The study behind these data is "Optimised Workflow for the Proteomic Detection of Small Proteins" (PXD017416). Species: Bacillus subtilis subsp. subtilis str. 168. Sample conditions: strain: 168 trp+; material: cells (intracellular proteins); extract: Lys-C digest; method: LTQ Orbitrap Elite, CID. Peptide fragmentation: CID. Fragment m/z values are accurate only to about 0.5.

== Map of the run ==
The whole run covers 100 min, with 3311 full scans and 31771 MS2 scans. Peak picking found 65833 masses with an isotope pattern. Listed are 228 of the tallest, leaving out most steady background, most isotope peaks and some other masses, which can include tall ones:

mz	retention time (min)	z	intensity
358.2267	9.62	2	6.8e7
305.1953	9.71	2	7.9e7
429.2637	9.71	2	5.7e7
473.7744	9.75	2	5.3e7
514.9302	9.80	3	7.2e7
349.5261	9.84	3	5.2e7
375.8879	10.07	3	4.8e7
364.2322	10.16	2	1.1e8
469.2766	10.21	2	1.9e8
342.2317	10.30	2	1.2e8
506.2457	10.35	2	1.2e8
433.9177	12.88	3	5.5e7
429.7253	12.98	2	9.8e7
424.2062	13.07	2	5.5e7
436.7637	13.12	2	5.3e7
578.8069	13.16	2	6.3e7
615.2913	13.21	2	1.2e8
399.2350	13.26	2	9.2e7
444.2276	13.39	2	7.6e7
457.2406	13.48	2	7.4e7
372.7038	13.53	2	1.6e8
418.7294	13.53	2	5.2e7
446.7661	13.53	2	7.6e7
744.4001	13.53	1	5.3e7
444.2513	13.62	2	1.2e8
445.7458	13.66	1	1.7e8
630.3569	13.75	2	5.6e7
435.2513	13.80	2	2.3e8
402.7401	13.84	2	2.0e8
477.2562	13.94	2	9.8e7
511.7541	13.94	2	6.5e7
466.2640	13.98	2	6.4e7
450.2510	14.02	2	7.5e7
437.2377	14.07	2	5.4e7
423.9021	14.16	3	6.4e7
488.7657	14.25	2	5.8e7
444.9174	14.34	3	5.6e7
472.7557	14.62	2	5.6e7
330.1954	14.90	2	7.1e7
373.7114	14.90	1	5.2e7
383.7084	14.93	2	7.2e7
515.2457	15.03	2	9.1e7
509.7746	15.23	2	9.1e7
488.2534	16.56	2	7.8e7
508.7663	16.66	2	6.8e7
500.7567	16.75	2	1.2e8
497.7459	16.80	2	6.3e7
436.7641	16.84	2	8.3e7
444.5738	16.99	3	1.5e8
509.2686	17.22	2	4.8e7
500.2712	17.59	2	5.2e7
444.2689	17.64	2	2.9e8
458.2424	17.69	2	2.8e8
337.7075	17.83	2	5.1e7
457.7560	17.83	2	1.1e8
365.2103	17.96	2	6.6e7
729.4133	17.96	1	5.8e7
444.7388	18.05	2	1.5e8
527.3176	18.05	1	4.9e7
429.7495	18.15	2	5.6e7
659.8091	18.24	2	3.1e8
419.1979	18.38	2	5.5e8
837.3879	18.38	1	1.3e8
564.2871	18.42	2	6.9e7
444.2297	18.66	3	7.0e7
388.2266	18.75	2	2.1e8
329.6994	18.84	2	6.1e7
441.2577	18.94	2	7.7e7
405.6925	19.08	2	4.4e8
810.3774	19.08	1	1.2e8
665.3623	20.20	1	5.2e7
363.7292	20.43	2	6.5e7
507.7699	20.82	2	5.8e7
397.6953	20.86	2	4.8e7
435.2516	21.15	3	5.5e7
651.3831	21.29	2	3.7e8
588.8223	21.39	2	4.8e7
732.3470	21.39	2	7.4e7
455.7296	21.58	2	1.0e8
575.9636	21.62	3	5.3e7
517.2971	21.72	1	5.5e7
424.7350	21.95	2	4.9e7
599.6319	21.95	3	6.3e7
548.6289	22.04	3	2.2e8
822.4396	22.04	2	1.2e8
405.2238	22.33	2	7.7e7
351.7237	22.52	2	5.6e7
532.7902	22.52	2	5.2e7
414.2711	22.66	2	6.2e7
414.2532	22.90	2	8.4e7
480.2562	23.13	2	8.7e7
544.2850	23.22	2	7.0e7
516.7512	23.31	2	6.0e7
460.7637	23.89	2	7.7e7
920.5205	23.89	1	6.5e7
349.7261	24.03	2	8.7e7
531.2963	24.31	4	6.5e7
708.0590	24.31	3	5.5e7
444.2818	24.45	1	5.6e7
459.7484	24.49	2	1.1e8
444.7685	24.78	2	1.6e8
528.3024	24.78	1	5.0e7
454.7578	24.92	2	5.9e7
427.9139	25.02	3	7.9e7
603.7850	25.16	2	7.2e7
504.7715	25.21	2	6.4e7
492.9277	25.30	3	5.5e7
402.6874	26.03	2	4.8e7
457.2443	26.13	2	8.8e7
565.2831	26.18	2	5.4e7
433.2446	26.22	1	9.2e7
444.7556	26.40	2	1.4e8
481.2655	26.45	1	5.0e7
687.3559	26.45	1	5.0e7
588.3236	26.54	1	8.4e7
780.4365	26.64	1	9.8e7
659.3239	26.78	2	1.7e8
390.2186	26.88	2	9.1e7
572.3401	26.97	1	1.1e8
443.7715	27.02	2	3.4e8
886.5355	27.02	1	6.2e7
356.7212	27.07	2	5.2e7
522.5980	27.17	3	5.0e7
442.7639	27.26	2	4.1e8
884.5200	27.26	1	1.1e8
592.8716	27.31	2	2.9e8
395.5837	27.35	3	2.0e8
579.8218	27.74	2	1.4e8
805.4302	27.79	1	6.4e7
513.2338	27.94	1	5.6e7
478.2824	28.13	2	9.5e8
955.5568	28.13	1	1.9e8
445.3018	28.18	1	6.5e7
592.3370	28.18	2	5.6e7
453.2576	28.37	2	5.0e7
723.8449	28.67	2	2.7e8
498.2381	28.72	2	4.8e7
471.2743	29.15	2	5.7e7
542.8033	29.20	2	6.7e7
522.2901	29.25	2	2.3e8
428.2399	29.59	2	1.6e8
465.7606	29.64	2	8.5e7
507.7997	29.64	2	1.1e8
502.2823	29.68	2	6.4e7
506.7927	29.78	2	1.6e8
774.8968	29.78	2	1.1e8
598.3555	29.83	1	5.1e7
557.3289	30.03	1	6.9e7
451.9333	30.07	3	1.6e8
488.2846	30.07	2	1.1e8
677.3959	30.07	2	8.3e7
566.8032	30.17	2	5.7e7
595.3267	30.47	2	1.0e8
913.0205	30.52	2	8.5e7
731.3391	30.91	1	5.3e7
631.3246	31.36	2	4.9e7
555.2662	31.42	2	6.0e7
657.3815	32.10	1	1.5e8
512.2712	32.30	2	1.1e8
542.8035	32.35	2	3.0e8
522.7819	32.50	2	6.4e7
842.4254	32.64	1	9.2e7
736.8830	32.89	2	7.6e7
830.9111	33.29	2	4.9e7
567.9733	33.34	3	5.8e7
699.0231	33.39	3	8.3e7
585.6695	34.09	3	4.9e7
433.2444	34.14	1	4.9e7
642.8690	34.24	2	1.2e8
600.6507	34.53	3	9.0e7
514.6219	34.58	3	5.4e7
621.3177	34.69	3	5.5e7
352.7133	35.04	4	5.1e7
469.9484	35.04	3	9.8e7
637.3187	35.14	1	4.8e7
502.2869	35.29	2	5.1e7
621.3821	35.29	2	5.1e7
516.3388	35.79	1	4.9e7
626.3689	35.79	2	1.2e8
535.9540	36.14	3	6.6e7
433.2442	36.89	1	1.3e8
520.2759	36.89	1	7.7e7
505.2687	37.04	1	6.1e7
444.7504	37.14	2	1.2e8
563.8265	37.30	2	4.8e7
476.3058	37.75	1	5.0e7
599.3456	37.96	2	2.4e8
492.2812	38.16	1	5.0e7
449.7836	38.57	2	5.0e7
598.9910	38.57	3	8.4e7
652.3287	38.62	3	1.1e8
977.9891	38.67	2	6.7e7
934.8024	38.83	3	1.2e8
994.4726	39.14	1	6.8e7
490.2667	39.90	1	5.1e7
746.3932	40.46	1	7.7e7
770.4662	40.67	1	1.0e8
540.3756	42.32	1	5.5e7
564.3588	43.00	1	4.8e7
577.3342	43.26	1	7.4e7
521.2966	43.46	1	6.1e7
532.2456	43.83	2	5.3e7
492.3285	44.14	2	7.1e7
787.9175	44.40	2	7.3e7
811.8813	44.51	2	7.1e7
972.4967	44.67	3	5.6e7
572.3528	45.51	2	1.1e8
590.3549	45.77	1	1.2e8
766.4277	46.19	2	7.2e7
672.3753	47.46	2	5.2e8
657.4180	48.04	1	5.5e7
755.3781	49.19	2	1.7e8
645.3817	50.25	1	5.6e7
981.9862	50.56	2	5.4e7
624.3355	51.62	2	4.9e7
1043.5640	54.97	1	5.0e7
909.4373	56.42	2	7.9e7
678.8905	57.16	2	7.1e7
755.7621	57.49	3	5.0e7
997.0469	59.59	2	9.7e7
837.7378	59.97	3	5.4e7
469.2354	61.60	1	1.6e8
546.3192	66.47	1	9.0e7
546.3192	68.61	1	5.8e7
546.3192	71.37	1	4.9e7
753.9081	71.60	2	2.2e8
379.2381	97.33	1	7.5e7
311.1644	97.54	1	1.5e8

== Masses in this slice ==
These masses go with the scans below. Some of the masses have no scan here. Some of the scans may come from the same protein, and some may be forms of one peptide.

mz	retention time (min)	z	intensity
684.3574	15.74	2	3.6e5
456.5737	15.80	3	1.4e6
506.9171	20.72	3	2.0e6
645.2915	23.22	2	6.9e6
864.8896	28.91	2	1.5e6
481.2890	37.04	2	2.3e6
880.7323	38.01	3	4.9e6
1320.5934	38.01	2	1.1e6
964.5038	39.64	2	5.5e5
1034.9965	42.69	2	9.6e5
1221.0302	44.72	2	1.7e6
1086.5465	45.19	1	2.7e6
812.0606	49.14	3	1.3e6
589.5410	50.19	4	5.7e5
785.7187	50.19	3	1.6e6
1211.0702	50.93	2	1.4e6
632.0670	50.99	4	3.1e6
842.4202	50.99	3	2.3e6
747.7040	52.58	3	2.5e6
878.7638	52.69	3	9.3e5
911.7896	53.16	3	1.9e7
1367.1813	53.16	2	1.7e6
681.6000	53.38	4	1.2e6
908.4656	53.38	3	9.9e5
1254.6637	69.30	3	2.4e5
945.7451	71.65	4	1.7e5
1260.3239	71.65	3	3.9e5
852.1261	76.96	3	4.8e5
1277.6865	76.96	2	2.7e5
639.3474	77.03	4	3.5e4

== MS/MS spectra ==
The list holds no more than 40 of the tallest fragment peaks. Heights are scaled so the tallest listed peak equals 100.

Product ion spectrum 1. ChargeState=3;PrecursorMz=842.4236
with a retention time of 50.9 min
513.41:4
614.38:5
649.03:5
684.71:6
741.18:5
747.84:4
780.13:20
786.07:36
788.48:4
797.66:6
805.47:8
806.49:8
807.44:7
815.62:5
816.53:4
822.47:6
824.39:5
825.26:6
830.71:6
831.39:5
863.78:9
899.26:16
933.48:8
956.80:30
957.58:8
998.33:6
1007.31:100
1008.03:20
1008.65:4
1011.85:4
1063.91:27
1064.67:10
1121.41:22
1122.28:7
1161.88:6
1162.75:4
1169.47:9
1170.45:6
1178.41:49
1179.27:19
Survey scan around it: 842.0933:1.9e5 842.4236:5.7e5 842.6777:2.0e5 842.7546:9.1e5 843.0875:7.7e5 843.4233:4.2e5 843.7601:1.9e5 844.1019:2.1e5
Peaks accounted for: {"805.47": "y7+", "933.48": "y8+ +Q", "649.03": "y11++ +HLL", "741.18": "y13++ +LA", "863.78": "y15++ +NM", "899.26": "y16++ +A", "956.80": "y17++ +D", "1007.31": "y18++ +T", "1063.91": "y19++ +L", "1121.41": "y20++ +D", "1178.41": "y21++ +N", "786.07": "y21+++", "513.41": "b5+", "614.38": "b6+ +T", "1169.47": "y21-H2O++ or y21-NH3++"}
Best hit: AVNDLTDANMLAHLLQYDSVHGK 0.99

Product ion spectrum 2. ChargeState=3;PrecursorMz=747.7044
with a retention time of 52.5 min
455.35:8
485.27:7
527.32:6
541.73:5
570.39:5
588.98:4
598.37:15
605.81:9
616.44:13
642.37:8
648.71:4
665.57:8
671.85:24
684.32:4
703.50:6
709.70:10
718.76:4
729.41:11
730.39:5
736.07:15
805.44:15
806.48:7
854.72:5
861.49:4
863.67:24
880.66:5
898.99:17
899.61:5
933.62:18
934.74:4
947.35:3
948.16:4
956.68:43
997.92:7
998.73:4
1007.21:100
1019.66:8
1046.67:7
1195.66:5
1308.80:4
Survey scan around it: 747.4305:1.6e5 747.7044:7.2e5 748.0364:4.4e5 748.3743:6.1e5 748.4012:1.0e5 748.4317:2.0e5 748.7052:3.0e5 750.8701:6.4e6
Relative to scan 1, this peptide measures about 284.16 Da lighter. Recurring here: scan 1's y7+, y8+, y15++, y16++, y17++ and y18++.
Peaks accounted for: {"527.32": "y5+", "642.37": "y6+ +D", "805.44": "y7+ +Y", "933.62": "y8+ +Q", "1046.67": "y9+ +L", "684.32": "y12++ +AHL", "863.67": "y15++ +NML", "898.99": "y16++ +A", "956.68": "y17++ +D", "1007.21": "y18++ +T", "671.85": "y18+++", "709.70": "y19+++ +L", "541.73": "b10++", "1195.66": "b11+ +L", "598.37": "b11++", "1308.80": "b12+ +L", "1019.66": "b18++", "934.74": "y8+ isotope"}
Best hit: DLTDANMLAHLLQYDSVHGK 0.99

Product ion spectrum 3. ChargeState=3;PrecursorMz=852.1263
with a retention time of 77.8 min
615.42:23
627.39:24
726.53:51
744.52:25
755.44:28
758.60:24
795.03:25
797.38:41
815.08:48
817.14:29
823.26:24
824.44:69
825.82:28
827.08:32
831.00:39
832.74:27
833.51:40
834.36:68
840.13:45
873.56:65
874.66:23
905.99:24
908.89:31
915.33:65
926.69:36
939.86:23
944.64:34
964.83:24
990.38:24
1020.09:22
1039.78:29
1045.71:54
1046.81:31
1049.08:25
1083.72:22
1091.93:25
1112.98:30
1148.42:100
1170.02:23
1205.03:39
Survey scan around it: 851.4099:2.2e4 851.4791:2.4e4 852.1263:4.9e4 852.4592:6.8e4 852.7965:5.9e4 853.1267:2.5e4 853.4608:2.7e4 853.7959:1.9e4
Peaks accounted for: {"615.42": "y6+", "744.52": "y7+ +E", "873.56": "y8+ +E", "944.64": "y9+ +A", "1045.71": "y10+ +T", "758.60": "y14++", "815.08": "y15++ +L", "915.33": "y17++ +AE", "964.83": "y18++ +V", "627.39": "b6+", "726.53": "b7+ +V", "926.69": "b9+ +AE", "1039.78": "b10+ +L", "755.44": "b14++", "1020.09": "b19++", "1112.98": "b21++ +NA", "1148.42": "b22++ +A", "1205.03": "b23++ +L", "832.74": "b16-H2O++", "905.99": "b17++ or y17-H2O++", "874.66": "y8+ isotope", "1046.81": "y10+ isotope"}
Best hit: VSLVDLVAELNQEVTAEEVNAALK 0.90

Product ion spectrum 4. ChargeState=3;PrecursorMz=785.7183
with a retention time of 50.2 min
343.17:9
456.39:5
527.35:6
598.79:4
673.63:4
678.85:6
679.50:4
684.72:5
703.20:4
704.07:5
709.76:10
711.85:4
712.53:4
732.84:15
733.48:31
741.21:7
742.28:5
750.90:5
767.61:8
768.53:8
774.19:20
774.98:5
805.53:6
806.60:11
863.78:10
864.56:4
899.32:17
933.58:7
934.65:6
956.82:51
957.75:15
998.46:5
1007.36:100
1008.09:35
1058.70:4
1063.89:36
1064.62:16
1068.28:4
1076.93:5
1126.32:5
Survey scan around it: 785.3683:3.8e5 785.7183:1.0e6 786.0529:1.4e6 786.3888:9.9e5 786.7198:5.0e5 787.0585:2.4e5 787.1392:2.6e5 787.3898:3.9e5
Compared with scan 2, this peptide measures about 114.04 Da heavier. Recurring here: scan 2's y7+, y8+, y12++, y15++, y16++, y17++, y18++ and y19+++. Moved by the same mass, divided by the ion's charge: that scan's b10++ to 598.79 (b11++ here), b18++ to 1076.93 (b19++ here).
Peaks accounted for: {"527.35": "y5+", "805.53": "y7+ +YD", "933.58": "y8+ +Q", "684.72": "y12++", "741.21": "y13++ +L", "806.60": "y14++ +M", "863.78": "y15++ +N", "899.32": "y16++ +A", "956.82": "y17++ +D", "1007.36": "y18++ +T", "1063.89": "y19++ +L", "709.76": "y19+++", "343.17": "b3+ +NDL", "598.79": "b11++", "711.85": "b13++ +LL", "1008.09": "b18++", "1076.93": "b19++ +H", "934.65": "y8+ isotope"}
Best hit: NDLTDANMLAHLLQYDSVHGK 0.99

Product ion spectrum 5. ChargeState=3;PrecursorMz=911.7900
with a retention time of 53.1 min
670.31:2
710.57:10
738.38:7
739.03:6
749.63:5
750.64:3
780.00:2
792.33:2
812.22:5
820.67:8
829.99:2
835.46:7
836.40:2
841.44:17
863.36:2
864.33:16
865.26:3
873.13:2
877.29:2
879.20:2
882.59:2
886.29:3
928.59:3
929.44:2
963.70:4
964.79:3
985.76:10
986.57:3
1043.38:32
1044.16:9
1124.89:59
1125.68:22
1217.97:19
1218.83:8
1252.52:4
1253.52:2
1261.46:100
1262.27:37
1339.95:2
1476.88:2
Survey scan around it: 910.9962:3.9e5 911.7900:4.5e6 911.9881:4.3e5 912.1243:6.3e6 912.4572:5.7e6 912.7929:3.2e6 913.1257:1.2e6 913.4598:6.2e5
Peaks accounted for: {"963.70": "y9+", "710.57": "y13++", "792.33": "y14++ +Y", "820.67": "y15++ +G", "864.33": "y16++ +S", "928.59": "y17++ +E", "985.76": "y18++ +N", "1043.38": "y19++ +D", "1124.89": "y20++ +Y", "1217.97": "y21++ +W", "1261.46": "y22++ +S", "841.44": "y22+++", "886.29": "b15++", "964.79": "y9+ isotope"}
Best hit: VISWYDNESGYSNRVVDLAAYIAK 0.99

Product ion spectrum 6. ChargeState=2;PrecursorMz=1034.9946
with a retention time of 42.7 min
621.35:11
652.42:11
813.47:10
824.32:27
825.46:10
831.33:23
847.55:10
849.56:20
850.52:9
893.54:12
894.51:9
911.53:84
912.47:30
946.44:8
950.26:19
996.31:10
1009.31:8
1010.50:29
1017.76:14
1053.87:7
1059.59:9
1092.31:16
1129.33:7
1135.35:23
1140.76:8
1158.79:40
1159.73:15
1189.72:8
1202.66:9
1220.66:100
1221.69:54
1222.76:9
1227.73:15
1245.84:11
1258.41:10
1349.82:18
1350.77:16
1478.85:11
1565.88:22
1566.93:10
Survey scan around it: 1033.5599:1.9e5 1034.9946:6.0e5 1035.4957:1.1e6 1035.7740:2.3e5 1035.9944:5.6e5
Peaks accounted for: {"911.53": "y8+", "1010.50": "y9+ +V", "1220.66": "y11+ +PL", "1349.82": "y12+ +E", "1478.85": "y13+ +E", "1565.88": "y14+ +S", "950.26": "y17++ +LGY", "849.56": "b8+", "946.44": "b9+ +P", "1059.59": "b10+ +L", "1158.79": "b11+ +V", "1245.84": "b12+ +S", "1202.66": "y11-H2O+", "1140.76": "b11-H2O+", "1227.73": "b12-H2O+", "893.54": "y8-H2O+ or y16++", "850.52": "b8+ isotope", "912.47": "y8+ isotope", "1159.73": "b11+ isotope", "1221.69": "y11+ isotope", "1350.77": "y12+ isotope", "1566.93": "y14+ isotope"}
Best hit: GILGYSEEPLVSGD[Carbamidomethyl]YNGNK 0.45 / GILGYSEEPLVSGDYNGNK[Carbamidomethyl] 0.10 / something else 0.45
The doubt is over which residue is modified.

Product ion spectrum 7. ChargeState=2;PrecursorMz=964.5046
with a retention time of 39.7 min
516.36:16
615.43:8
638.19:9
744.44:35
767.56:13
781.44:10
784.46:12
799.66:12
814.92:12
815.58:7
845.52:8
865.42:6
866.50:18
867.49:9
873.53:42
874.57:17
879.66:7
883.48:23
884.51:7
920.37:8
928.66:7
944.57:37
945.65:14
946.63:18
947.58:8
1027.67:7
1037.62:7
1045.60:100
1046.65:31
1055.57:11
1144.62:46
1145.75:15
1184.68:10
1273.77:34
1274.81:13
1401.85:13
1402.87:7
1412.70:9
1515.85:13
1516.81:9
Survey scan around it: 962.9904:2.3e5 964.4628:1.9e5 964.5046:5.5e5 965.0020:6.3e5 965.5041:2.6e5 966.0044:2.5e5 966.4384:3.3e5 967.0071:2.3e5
Against scan 3, the neutral mass is about 626.36 Da lighter. Recurring here: that scan's y6+, y7+, y8+, y9+, y10+ and y15++.
Peaks accounted for: {"516.36": "y5+", "615.43": "y6+ +V", "744.44": "y7+ +E", "873.53": "y8+ +E", "944.57": "y9+ +A", "1045.60": "y10+ +T", "1144.62": "y11+ +V", "1273.77": "y12+ +E", "1401.85": "y13+ +Q", "1515.85": "y14+ +N", "814.92": "y15++ +L", "879.66": "y16++ +E", "784.46": "b7+", "883.48": "b8+ +V", "1055.57": "b10+ +TA", "1184.68": "b11+ +E", "1412.70": "b13+ +EV", "767.56": "b7-NH3+", "865.42": "b8-H2O+", "866.50": "b8-NH3+", "1037.62": "b10-H2O+", "867.49": "b8-NH3+ isotope", "874.57": "y8+ isotope", "884.51": "b8+ isotope", "945.65": "y9+ isotope", "1046.65": "y10+ isotope", "1145.75": "y11+ isotope", "1274.81": "y12+ isotope", "1402.87": "y13+ isotope", "1516.81": "y14+ isotope"}
Best hit: VAELNQEVTAEEVNAALK 0.99

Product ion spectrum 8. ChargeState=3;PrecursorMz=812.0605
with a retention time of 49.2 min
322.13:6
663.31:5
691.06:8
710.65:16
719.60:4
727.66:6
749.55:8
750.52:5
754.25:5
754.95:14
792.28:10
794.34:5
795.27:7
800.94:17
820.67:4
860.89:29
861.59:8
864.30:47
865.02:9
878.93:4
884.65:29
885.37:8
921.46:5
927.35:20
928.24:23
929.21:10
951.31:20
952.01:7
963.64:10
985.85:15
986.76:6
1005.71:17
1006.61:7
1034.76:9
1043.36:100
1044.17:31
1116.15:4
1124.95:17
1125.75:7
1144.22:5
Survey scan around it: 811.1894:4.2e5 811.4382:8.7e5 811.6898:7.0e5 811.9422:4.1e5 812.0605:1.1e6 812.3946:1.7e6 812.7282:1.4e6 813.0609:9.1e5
Relative to scan 5, the neutral mass is about 299.19 Da lighter. Recurring here: scan 5's y9+, y13++, y14++, y15++, y18++, y19++ and y20++.
Peaks accounted for: {"749.55": "y7+", "963.64": "y9+ +VD", "710.65": "y13++", "792.28": "y14++ +Y", "820.67": "y15++ +G", "985.85": "y18++ +NES", "1043.36": "y19++ +D", "1124.95": "y20++ +Y", "795.27": "b6+", "322.13": "a2+", "864.30": "y16++ or y8+"}
Best hit: WYDNESGYSNRVVDLAAYIAK 0.99

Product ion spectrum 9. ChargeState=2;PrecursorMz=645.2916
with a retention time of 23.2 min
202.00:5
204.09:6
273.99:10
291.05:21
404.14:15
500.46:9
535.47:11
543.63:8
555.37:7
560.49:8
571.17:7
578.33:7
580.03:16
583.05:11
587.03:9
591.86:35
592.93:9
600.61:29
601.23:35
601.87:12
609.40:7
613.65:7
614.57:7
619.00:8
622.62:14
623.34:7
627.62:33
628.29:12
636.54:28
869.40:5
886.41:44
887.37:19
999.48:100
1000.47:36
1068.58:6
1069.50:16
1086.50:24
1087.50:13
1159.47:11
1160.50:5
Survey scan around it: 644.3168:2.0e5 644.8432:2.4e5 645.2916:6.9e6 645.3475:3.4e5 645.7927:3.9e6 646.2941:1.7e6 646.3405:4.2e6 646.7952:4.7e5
Peaks accounted for: {"204.09": "y2+ +NA", "291.05": "y3+ +S", "404.14": "y4+ +I", "886.41": "b8+", "999.48": "b9+ +I", "500.46": "b9++", "1086.50": "b10+ +S", "273.99": "y3-NH3+", "1068.58": "b10-H2O+", "1069.50": "b10-NH3+", "601.23": "b11++ or y6-NH3+", "636.54": "precursor-H2O++", "887.37": "b8+ isotope", "1000.47": "b9+ isotope", "1087.50": "b10+ isotope"}
Best hit: YDAANHDVISNA 0.99

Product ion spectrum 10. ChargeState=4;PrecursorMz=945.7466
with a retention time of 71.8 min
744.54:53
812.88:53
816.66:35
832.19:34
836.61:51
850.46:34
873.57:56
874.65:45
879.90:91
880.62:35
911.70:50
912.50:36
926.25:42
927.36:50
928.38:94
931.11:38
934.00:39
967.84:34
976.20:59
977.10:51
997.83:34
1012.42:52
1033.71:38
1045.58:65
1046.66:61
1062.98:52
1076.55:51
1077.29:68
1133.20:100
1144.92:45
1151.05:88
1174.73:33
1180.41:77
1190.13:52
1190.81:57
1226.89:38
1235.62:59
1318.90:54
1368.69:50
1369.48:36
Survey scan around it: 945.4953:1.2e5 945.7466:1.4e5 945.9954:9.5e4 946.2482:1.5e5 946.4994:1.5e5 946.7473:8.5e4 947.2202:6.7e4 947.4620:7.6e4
Peaks accounted for: {"744.54": "y7+", "873.57": "y8+ +E", "1045.58": "y10+ +TA", "1144.92": "y11+ +V", "976.20": "b19++"}
Best hit: LN[Deamidated]GGAM[Oxidation]RVPTPNVSLVDLVAELNQEVTAEEVNAALK via the M+1 peak 0.55 / LN[Deamidated]GGAM[Oxidation]RVPTPN[Deamidated]VSLVDLVAELNQEVTAEEVNAALK 0.10 / LNGGAM[Oxidation]RVPTPN[Deamidated]VSLVDLVAELNQEVTAEEVNAALK via the M+1 peak 0.05 / LN[Deamidated]GGAM[Oxidation]RVPTPNVSLVDLVAELN[Deamidated]QEVTAEEVNAALK 0.05 / something else 0.25

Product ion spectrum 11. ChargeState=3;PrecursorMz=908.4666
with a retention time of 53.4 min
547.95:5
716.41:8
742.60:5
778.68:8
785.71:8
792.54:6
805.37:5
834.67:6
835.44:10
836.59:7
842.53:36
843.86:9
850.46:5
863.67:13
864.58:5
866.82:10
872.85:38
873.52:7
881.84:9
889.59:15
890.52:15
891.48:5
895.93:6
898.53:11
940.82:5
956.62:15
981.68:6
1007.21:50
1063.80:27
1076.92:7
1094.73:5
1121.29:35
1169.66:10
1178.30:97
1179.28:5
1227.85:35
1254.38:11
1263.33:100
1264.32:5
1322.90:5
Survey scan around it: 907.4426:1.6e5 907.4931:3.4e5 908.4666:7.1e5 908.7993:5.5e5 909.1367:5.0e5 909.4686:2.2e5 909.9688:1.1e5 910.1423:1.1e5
Compared with scan 1, the neutral mass is about 198.13 Da heavier. Recurring here: scan 1's y7+, y15++, y17++, y18++, y19++, y20++, y21++ and y21+++.
Peaks accounted for: {"805.37": "y7+", "863.67": "y15++", "956.62": "y17++ +DA", "1007.21": "y18++ +T", "1063.80": "y19++ +L", "1121.29": "y20++ +D", "1178.30": "y21++ +N", "785.71": "y21+++", "1227.85": "y22++ +V", "1263.33": "y23++ +A", "842.53": "y23+++", "895.93": "b17++", "1254.38": "y23-H2O++"}
Best hit: VVAVNDLTDANMLAHLLQYDSVHGK 0.90

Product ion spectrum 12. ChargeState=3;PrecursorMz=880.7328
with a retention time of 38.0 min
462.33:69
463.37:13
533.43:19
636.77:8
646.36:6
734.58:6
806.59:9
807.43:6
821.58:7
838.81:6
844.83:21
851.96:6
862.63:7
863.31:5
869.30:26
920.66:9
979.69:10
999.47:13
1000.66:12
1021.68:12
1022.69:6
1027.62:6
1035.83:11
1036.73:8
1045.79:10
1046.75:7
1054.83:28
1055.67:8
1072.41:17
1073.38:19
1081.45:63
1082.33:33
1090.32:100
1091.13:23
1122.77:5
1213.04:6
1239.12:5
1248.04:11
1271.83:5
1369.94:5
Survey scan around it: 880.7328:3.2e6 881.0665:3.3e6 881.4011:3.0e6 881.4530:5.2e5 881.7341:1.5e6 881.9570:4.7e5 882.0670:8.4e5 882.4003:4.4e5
Peaks accounted for: {"462.33": "y4+", "533.43": "y5+ +A", "646.36": "y6+ +L", "806.59": "y7+ +C[Carbamidomethyl]", "920.66": "y8+ +N", "1021.68": "y9+ +T", "1122.77": "y10+ +T", "1369.94": "y12+ +SC[Carbamidomethyl]", "821.58": "y15++ +SNA", "999.47": "b9+", "1271.83": "b12+ +SNA", "636.77": "b12++", "1054.83": "b19++", "1090.32": "b20++ +A", "1248.04": "b23++ +PFA", "851.96": "b16-H2O++", "1045.79": "b19-H2O++", "869.30": "y16-H2O++ or b8-NH3+", "1081.45": "b20-H2O++ or b20-NH3++", "463.37": "y4+ isotope", "807.43": "y7+ isotope", "1022.69": "y9+ isotope"}
Best hit: YDAANHDVISNASC[Carbamidomethyl]TTNC[Carbamidomethyl]LAPFAK 0.90

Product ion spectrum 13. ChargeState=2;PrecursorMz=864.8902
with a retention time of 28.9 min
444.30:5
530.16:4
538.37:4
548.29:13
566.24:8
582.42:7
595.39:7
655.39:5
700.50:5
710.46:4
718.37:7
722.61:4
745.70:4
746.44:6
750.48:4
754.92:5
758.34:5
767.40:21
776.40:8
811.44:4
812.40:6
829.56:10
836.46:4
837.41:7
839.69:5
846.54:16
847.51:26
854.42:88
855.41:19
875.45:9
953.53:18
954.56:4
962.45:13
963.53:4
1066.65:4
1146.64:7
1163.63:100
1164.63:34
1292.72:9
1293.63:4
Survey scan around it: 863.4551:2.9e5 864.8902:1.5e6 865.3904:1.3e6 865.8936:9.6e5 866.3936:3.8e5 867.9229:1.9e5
Peaks accounted for: {"595.39": "y5+", "710.46": "y6+ +D", "767.40": "y7+ +G", "854.42": "y8+ +S", "953.53": "y9+ +V", "1066.65": "y10+ +L", "1163.63": "y11+ +P", "582.42": "y11++", "1292.72": "y12+ +E", "754.92": "y14++ +SE", "566.24": "b5+", "776.40": "b7+ +PL", "875.45": "b8+ +V", "962.45": "b9+ +S", "837.41": "y8-NH3+", "1146.64": "y11-NH3+", "548.29": "b5-H2O+", "758.34": "b7-H2O+", "538.37": "a5+", "847.51": "a8+", "855.41": "y8+ isotope", "954.56": "y9+ isotope", "963.53": "b9+ isotope", "1164.63": "y11+ isotope", "1293.63": "y12+ isotope"}
Best hit: GYSEEPLVSGDYNGNK 0.99

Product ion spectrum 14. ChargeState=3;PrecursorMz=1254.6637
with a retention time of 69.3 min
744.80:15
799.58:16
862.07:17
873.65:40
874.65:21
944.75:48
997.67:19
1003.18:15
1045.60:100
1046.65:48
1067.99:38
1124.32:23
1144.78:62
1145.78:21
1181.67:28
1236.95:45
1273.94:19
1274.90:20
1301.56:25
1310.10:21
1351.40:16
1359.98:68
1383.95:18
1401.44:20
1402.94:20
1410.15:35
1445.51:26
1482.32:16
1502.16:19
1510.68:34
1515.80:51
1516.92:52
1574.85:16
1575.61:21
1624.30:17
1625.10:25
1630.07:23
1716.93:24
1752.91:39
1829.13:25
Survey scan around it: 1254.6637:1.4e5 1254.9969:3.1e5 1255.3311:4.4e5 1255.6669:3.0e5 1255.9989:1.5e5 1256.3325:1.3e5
Relative to scan 3, this peptide measures about 1207.61 Da heavier. Shared peaks include scan 3's y7+, y8+, y9+ and y10+. Shifted by that mass, divided by the ion's charge: scan 3's b19++ to 1624.30 (b31++ here).
Peaks accounted for: {"744.80": "y7+", "873.65": "y8+ +E", "944.75": "y9+ +A", "1045.60": "y10+ +T", "1144.78": "y11+ +V", "1273.94": "y12+ +E", "1515.80": "y14+ +NQ", "1829.13": "y17+ +AEL", "1482.32": "y28++", "799.58": "b8+", "997.67": "b10+ +PT", "1003.18": "b20++", "1067.99": "b21++ +E", "1124.32": "b22++ +L", "1310.10": "b25++ +NQE", "1410.15": "b27++ +VT", "1445.51": "b28++ +A", "1624.30": "b31++ +EEV", "874.65": "y8+ isotope", "1046.65": "y10+ isotope", "1145.78": "y11+ isotope", "1516.92": "y14+ isotope"}
Best hit: LNGGAMRVPTPNVSLVDLVAELNQEVTAEEVNAALK 0.90

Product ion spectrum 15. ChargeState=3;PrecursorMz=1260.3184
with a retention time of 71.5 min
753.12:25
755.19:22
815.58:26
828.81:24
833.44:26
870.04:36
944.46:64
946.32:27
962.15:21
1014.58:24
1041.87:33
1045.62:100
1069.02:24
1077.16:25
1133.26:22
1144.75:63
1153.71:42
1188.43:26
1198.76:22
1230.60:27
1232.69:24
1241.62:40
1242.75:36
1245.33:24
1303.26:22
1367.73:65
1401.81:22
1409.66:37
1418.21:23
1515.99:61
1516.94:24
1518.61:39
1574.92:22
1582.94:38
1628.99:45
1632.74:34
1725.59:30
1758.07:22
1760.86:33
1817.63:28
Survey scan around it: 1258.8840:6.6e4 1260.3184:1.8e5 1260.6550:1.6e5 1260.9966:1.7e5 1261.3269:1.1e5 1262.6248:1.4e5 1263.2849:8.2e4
Compared with scan 14, this peptide measures about 16.96 Da heavier. Shared peaks include scan 14's y9+, y10+, y11+ and y14+. Shifted by that mass, divided by the ion's charge: that scan's b10+ to 1014.58, b27++ to 1418.21, b31++ to 1632.74.
Peaks accounted for: {"944.46": "y9+", "1045.62": "y10+ +T", "1144.75": "y11+ +V", "1401.81": "y13+ +QE", "1515.99": "y14+ +N", "1628.99": "y15+ +L", "1758.07": "y16+ +E", "1014.58": "b10+", "870.04": "b17++", "1367.73": "b26++", "1418.21": "b27++ +T", "1518.61": "b29++ +AE", "1582.94": "b30++ +E", "1632.74": "b31++ +V", "1760.86": "b34++ +NAA", "1516.94": "y14+ isotope"}
Best hit: LN[Deamidated]GGAM[Oxidation]RVPTPNVSLVDLVAELNQEVTAEEVNAALK 0.70 / LNGGAM[Oxidation]RVPTPN[Deamidated]VSLVDLVAELNQEVTAEEVNAALK 0.10 / something else 0.20
The doubt is over which residue is modified.

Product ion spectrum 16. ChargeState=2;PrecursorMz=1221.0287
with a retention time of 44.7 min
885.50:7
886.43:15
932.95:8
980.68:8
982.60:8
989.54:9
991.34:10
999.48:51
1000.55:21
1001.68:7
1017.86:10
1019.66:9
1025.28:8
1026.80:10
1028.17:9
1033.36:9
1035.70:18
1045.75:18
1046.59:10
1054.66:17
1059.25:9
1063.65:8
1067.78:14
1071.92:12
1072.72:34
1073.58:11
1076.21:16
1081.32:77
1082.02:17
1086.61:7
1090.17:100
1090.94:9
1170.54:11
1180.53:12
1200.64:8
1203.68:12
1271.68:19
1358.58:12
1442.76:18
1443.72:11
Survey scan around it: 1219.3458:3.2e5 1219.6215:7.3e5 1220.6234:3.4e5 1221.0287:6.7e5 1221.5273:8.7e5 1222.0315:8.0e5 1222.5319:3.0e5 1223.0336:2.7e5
Compared with scan 12, this peptide measures about 199.13 Da lighter. Recurring here: scan 12's b9+, b12+, b19++ and b20++. Moved by the same mass: scan 12's y12+ to 1170.54 (y10+ here).
Peaks accounted for: {"1170.54": "y10+", "1442.76": "y13+ +SNA", "1082.02": "y20++", "886.43": "b8+", "999.48": "b9+ +I", "1086.61": "b10+ +S", "1200.64": "b11+ +N", "1271.68": "b12+ +A", "1358.58": "b13+ +S", "1054.66": "b19++", "1090.17": "b20++ +A", "1000.55": "b9+ isotope", "1443.72": "y13+ isotope"}
Best hit: YDAANHDVISNASC[Carbamidomethyl]TTNC[Carbamidomethyl]LAPF 0.90

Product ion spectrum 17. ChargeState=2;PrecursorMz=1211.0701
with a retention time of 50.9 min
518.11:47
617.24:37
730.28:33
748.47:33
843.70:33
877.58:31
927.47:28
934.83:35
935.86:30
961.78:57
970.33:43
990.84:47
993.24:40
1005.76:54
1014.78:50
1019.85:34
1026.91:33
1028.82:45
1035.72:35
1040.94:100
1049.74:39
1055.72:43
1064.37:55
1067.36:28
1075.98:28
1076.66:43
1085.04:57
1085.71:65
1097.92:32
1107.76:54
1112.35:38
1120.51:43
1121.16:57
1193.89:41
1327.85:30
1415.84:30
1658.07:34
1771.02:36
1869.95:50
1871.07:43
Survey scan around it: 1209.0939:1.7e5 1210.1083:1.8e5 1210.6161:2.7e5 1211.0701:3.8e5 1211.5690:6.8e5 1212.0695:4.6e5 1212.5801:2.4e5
Peaks accounted for: {"1107.76": "y10+", "1327.85": "y12+ +GY", "1658.07": "y15+ +NES", "1771.02": "b15+", "1869.95": "b16+ +V", "993.24": "b17++ +D", "1049.74": "b18++ +L", "1076.66": "b9-H2O+", "1871.07": "b16+ isotope"}
Best hit: VISWYDNESGYSNRVVDLAAY 0.90

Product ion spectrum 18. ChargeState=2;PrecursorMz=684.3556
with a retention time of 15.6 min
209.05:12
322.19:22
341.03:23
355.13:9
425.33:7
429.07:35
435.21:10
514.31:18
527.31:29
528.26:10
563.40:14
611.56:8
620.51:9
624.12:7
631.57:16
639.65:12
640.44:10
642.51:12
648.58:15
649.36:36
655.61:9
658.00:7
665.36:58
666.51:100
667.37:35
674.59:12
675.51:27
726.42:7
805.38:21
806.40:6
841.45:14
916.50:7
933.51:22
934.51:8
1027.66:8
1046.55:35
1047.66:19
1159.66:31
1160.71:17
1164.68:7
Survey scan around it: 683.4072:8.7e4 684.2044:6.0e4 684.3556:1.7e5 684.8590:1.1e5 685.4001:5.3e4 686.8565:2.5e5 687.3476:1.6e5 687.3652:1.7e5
Relative to scan 2, the neutral mass is about 873.39 Da lighter. Shared peaks include scan 2's y5+, y6+, y7+, y8+ and y9+. Shifted by that mass: scan 2's b11+ to 322.19 (b3+ here), b12+ to 435.21 (b4+ here).
Peaks accounted for: {"527.31": "y5+", "642.51": "y6+ +D", "805.38": "y7+ +Y", "933.51": "y8+ +Q", "1046.55": "y9+ +L", "1159.66": "y10+ +L", "209.05": "b2+ +AH", "322.19": "b3+ +L", "435.21": "b4+ +L", "563.40": "b5+ +Q", "726.42": "b6+ +Y", "841.45": "b7+ +D", "1027.66": "b9+ +SV", "514.31": "b9++", "1164.68": "b10+ +H", "611.56": "b11++ +G", "916.50": "y8-NH3+", "675.51": "precursor-H2O++", "528.26": "y5+ isotope", "806.40": "y7+ isotope", "934.51": "y8+ isotope", "1047.66": "y9+ isotope", "1160.71": "y10+ isotope"}
Best hit: AHLLQYDSVHGK 0.99

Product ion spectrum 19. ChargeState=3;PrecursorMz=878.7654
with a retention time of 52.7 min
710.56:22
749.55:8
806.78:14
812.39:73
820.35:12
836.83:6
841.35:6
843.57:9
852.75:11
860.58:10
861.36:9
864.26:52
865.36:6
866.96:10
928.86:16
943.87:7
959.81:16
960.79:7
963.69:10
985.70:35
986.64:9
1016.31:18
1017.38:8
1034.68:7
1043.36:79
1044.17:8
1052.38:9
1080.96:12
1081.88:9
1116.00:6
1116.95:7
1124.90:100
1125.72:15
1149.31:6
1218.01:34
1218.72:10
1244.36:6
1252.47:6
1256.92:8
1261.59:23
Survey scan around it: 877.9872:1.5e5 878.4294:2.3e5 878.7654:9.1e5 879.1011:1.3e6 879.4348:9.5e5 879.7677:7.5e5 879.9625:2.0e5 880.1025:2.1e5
Against scan 5, the neutral mass is about 99.07 Da lighter. The peaks in common include that scan's y15++, y17++, y18++, y19++, y20++, y21++, y22++ and y22+++.
Peaks accounted for: {"749.55": "y7+", "963.69": "y9+ +VD", "1218.72": "y11+ +RV", "710.56": "y13++ +SN", "820.35": "y15++ +GY", "928.86": "y17++ +ES", "985.70": "y18++ +N", "1043.36": "y19++ +D", "1124.90": "y20++ +Y", "1218.01": "y21++ +W", "812.39": "y21+++", "1261.59": "y22++ +S", "841.35": "y22+++", "1052.38": "b9+", "864.26": "y16++ or y8+"}
Best hit: ISWYDNESGYSNRVVDLAAYIAK 0.99

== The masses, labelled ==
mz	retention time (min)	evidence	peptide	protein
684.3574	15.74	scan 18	AHLLQYDSVHGK	gapA
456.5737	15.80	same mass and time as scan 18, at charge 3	AHLLQYDSVHGK	gapA
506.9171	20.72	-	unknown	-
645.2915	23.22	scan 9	YDAANHDVISNA	gapA
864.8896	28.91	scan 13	GYSEEPLVSGDYNGNK	gapA
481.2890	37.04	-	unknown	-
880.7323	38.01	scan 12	YDAANHDVISNASC[Carbamidomethyl]TTNC[Carbamidomethyl]LAPFAK	gapA
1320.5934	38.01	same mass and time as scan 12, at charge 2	YDAANHDVISNASC[Carbamidomethyl]TTNC[Carbamidomethyl]LAPFAK	gapA
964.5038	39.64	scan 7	VAELNQEVTAEEVNAALK	gapA
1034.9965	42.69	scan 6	GILGYSEEPLVSGD[Carbamidomethyl]YNGNK (only a guess)	gapA, if the peptide is right
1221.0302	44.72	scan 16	YDAANHDVISNASC[Carbamidomethyl]TTNC[Carbamidomethyl]LAPF	gapA
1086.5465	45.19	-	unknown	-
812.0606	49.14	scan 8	WYDNESGYSNRVVDLAAYIAK	gapA
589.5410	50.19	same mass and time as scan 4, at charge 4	NDLTDANMLAHLLQYDSVHGK	gapA
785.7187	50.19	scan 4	NDLTDANMLAHLLQYDSVHGK	gapA
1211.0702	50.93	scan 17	VISWYDNESGYSNRVVDLAAY	gapA
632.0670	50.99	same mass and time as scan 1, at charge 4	AVNDLTDANMLAHLLQYDSVHGK	gapA
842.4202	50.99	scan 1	AVNDLTDANMLAHLLQYDSVHGK	gapA
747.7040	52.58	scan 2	DLTDANMLAHLLQYDSVHGK	gapA
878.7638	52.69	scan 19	ISWYDNESGYSNRVVDLAAYIAK	gapA
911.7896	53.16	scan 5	VISWYDNESGYSNRVVDLAAYIAK	gapA
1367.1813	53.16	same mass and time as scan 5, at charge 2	VISWYDNESGYSNRVVDLAAYIAK	gapA
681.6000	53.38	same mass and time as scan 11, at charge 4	VVAVNDLTDANMLAHLLQYDSVHGK	gapA
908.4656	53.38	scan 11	VVAVNDLTDANMLAHLLQYDSVHGK	gapA
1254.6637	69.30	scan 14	LNGGAMRVPTPNVSLVDLVAELNQEVTAEEVNAALK	gapA
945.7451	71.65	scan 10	LN[Deamidated]GGAM[Oxidation]RVPTPNVSLVDLVAELNQEVTAEEVNAALK via the M+1 peak (uncertain)	gapA, if the peptide is right
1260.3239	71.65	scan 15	LN[Deamidated]GGAM[Oxidation]RVPTPNVSLVDLVAELNQEVTAEEVNAALK (uncertain)	gapA, if the peptide is right
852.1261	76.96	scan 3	VSLVDLVAELNQEVTAEEVNAALK	gapA
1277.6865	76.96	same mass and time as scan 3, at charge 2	VSLVDLVAELNQEVTAEEVNAALK	gapA
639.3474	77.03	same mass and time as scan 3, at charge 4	VSLVDLVAELNQEVTAEEVNAALK	gapA

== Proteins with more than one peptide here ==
- Scans 1, 2, 3, 4, 5, 7, 8, 9, 11, 12, 13, 14, 16, 17, 18 and 19: 16 peptides of Glyceraldehyde-3-phosphate dehydrogenase 1 (gapA, P09124). These scans cover residues 29-53, 139-162, 227-262, 274-289 and 309-332 of its 335 residues. Scans 6, 10 and 15 may belong here too.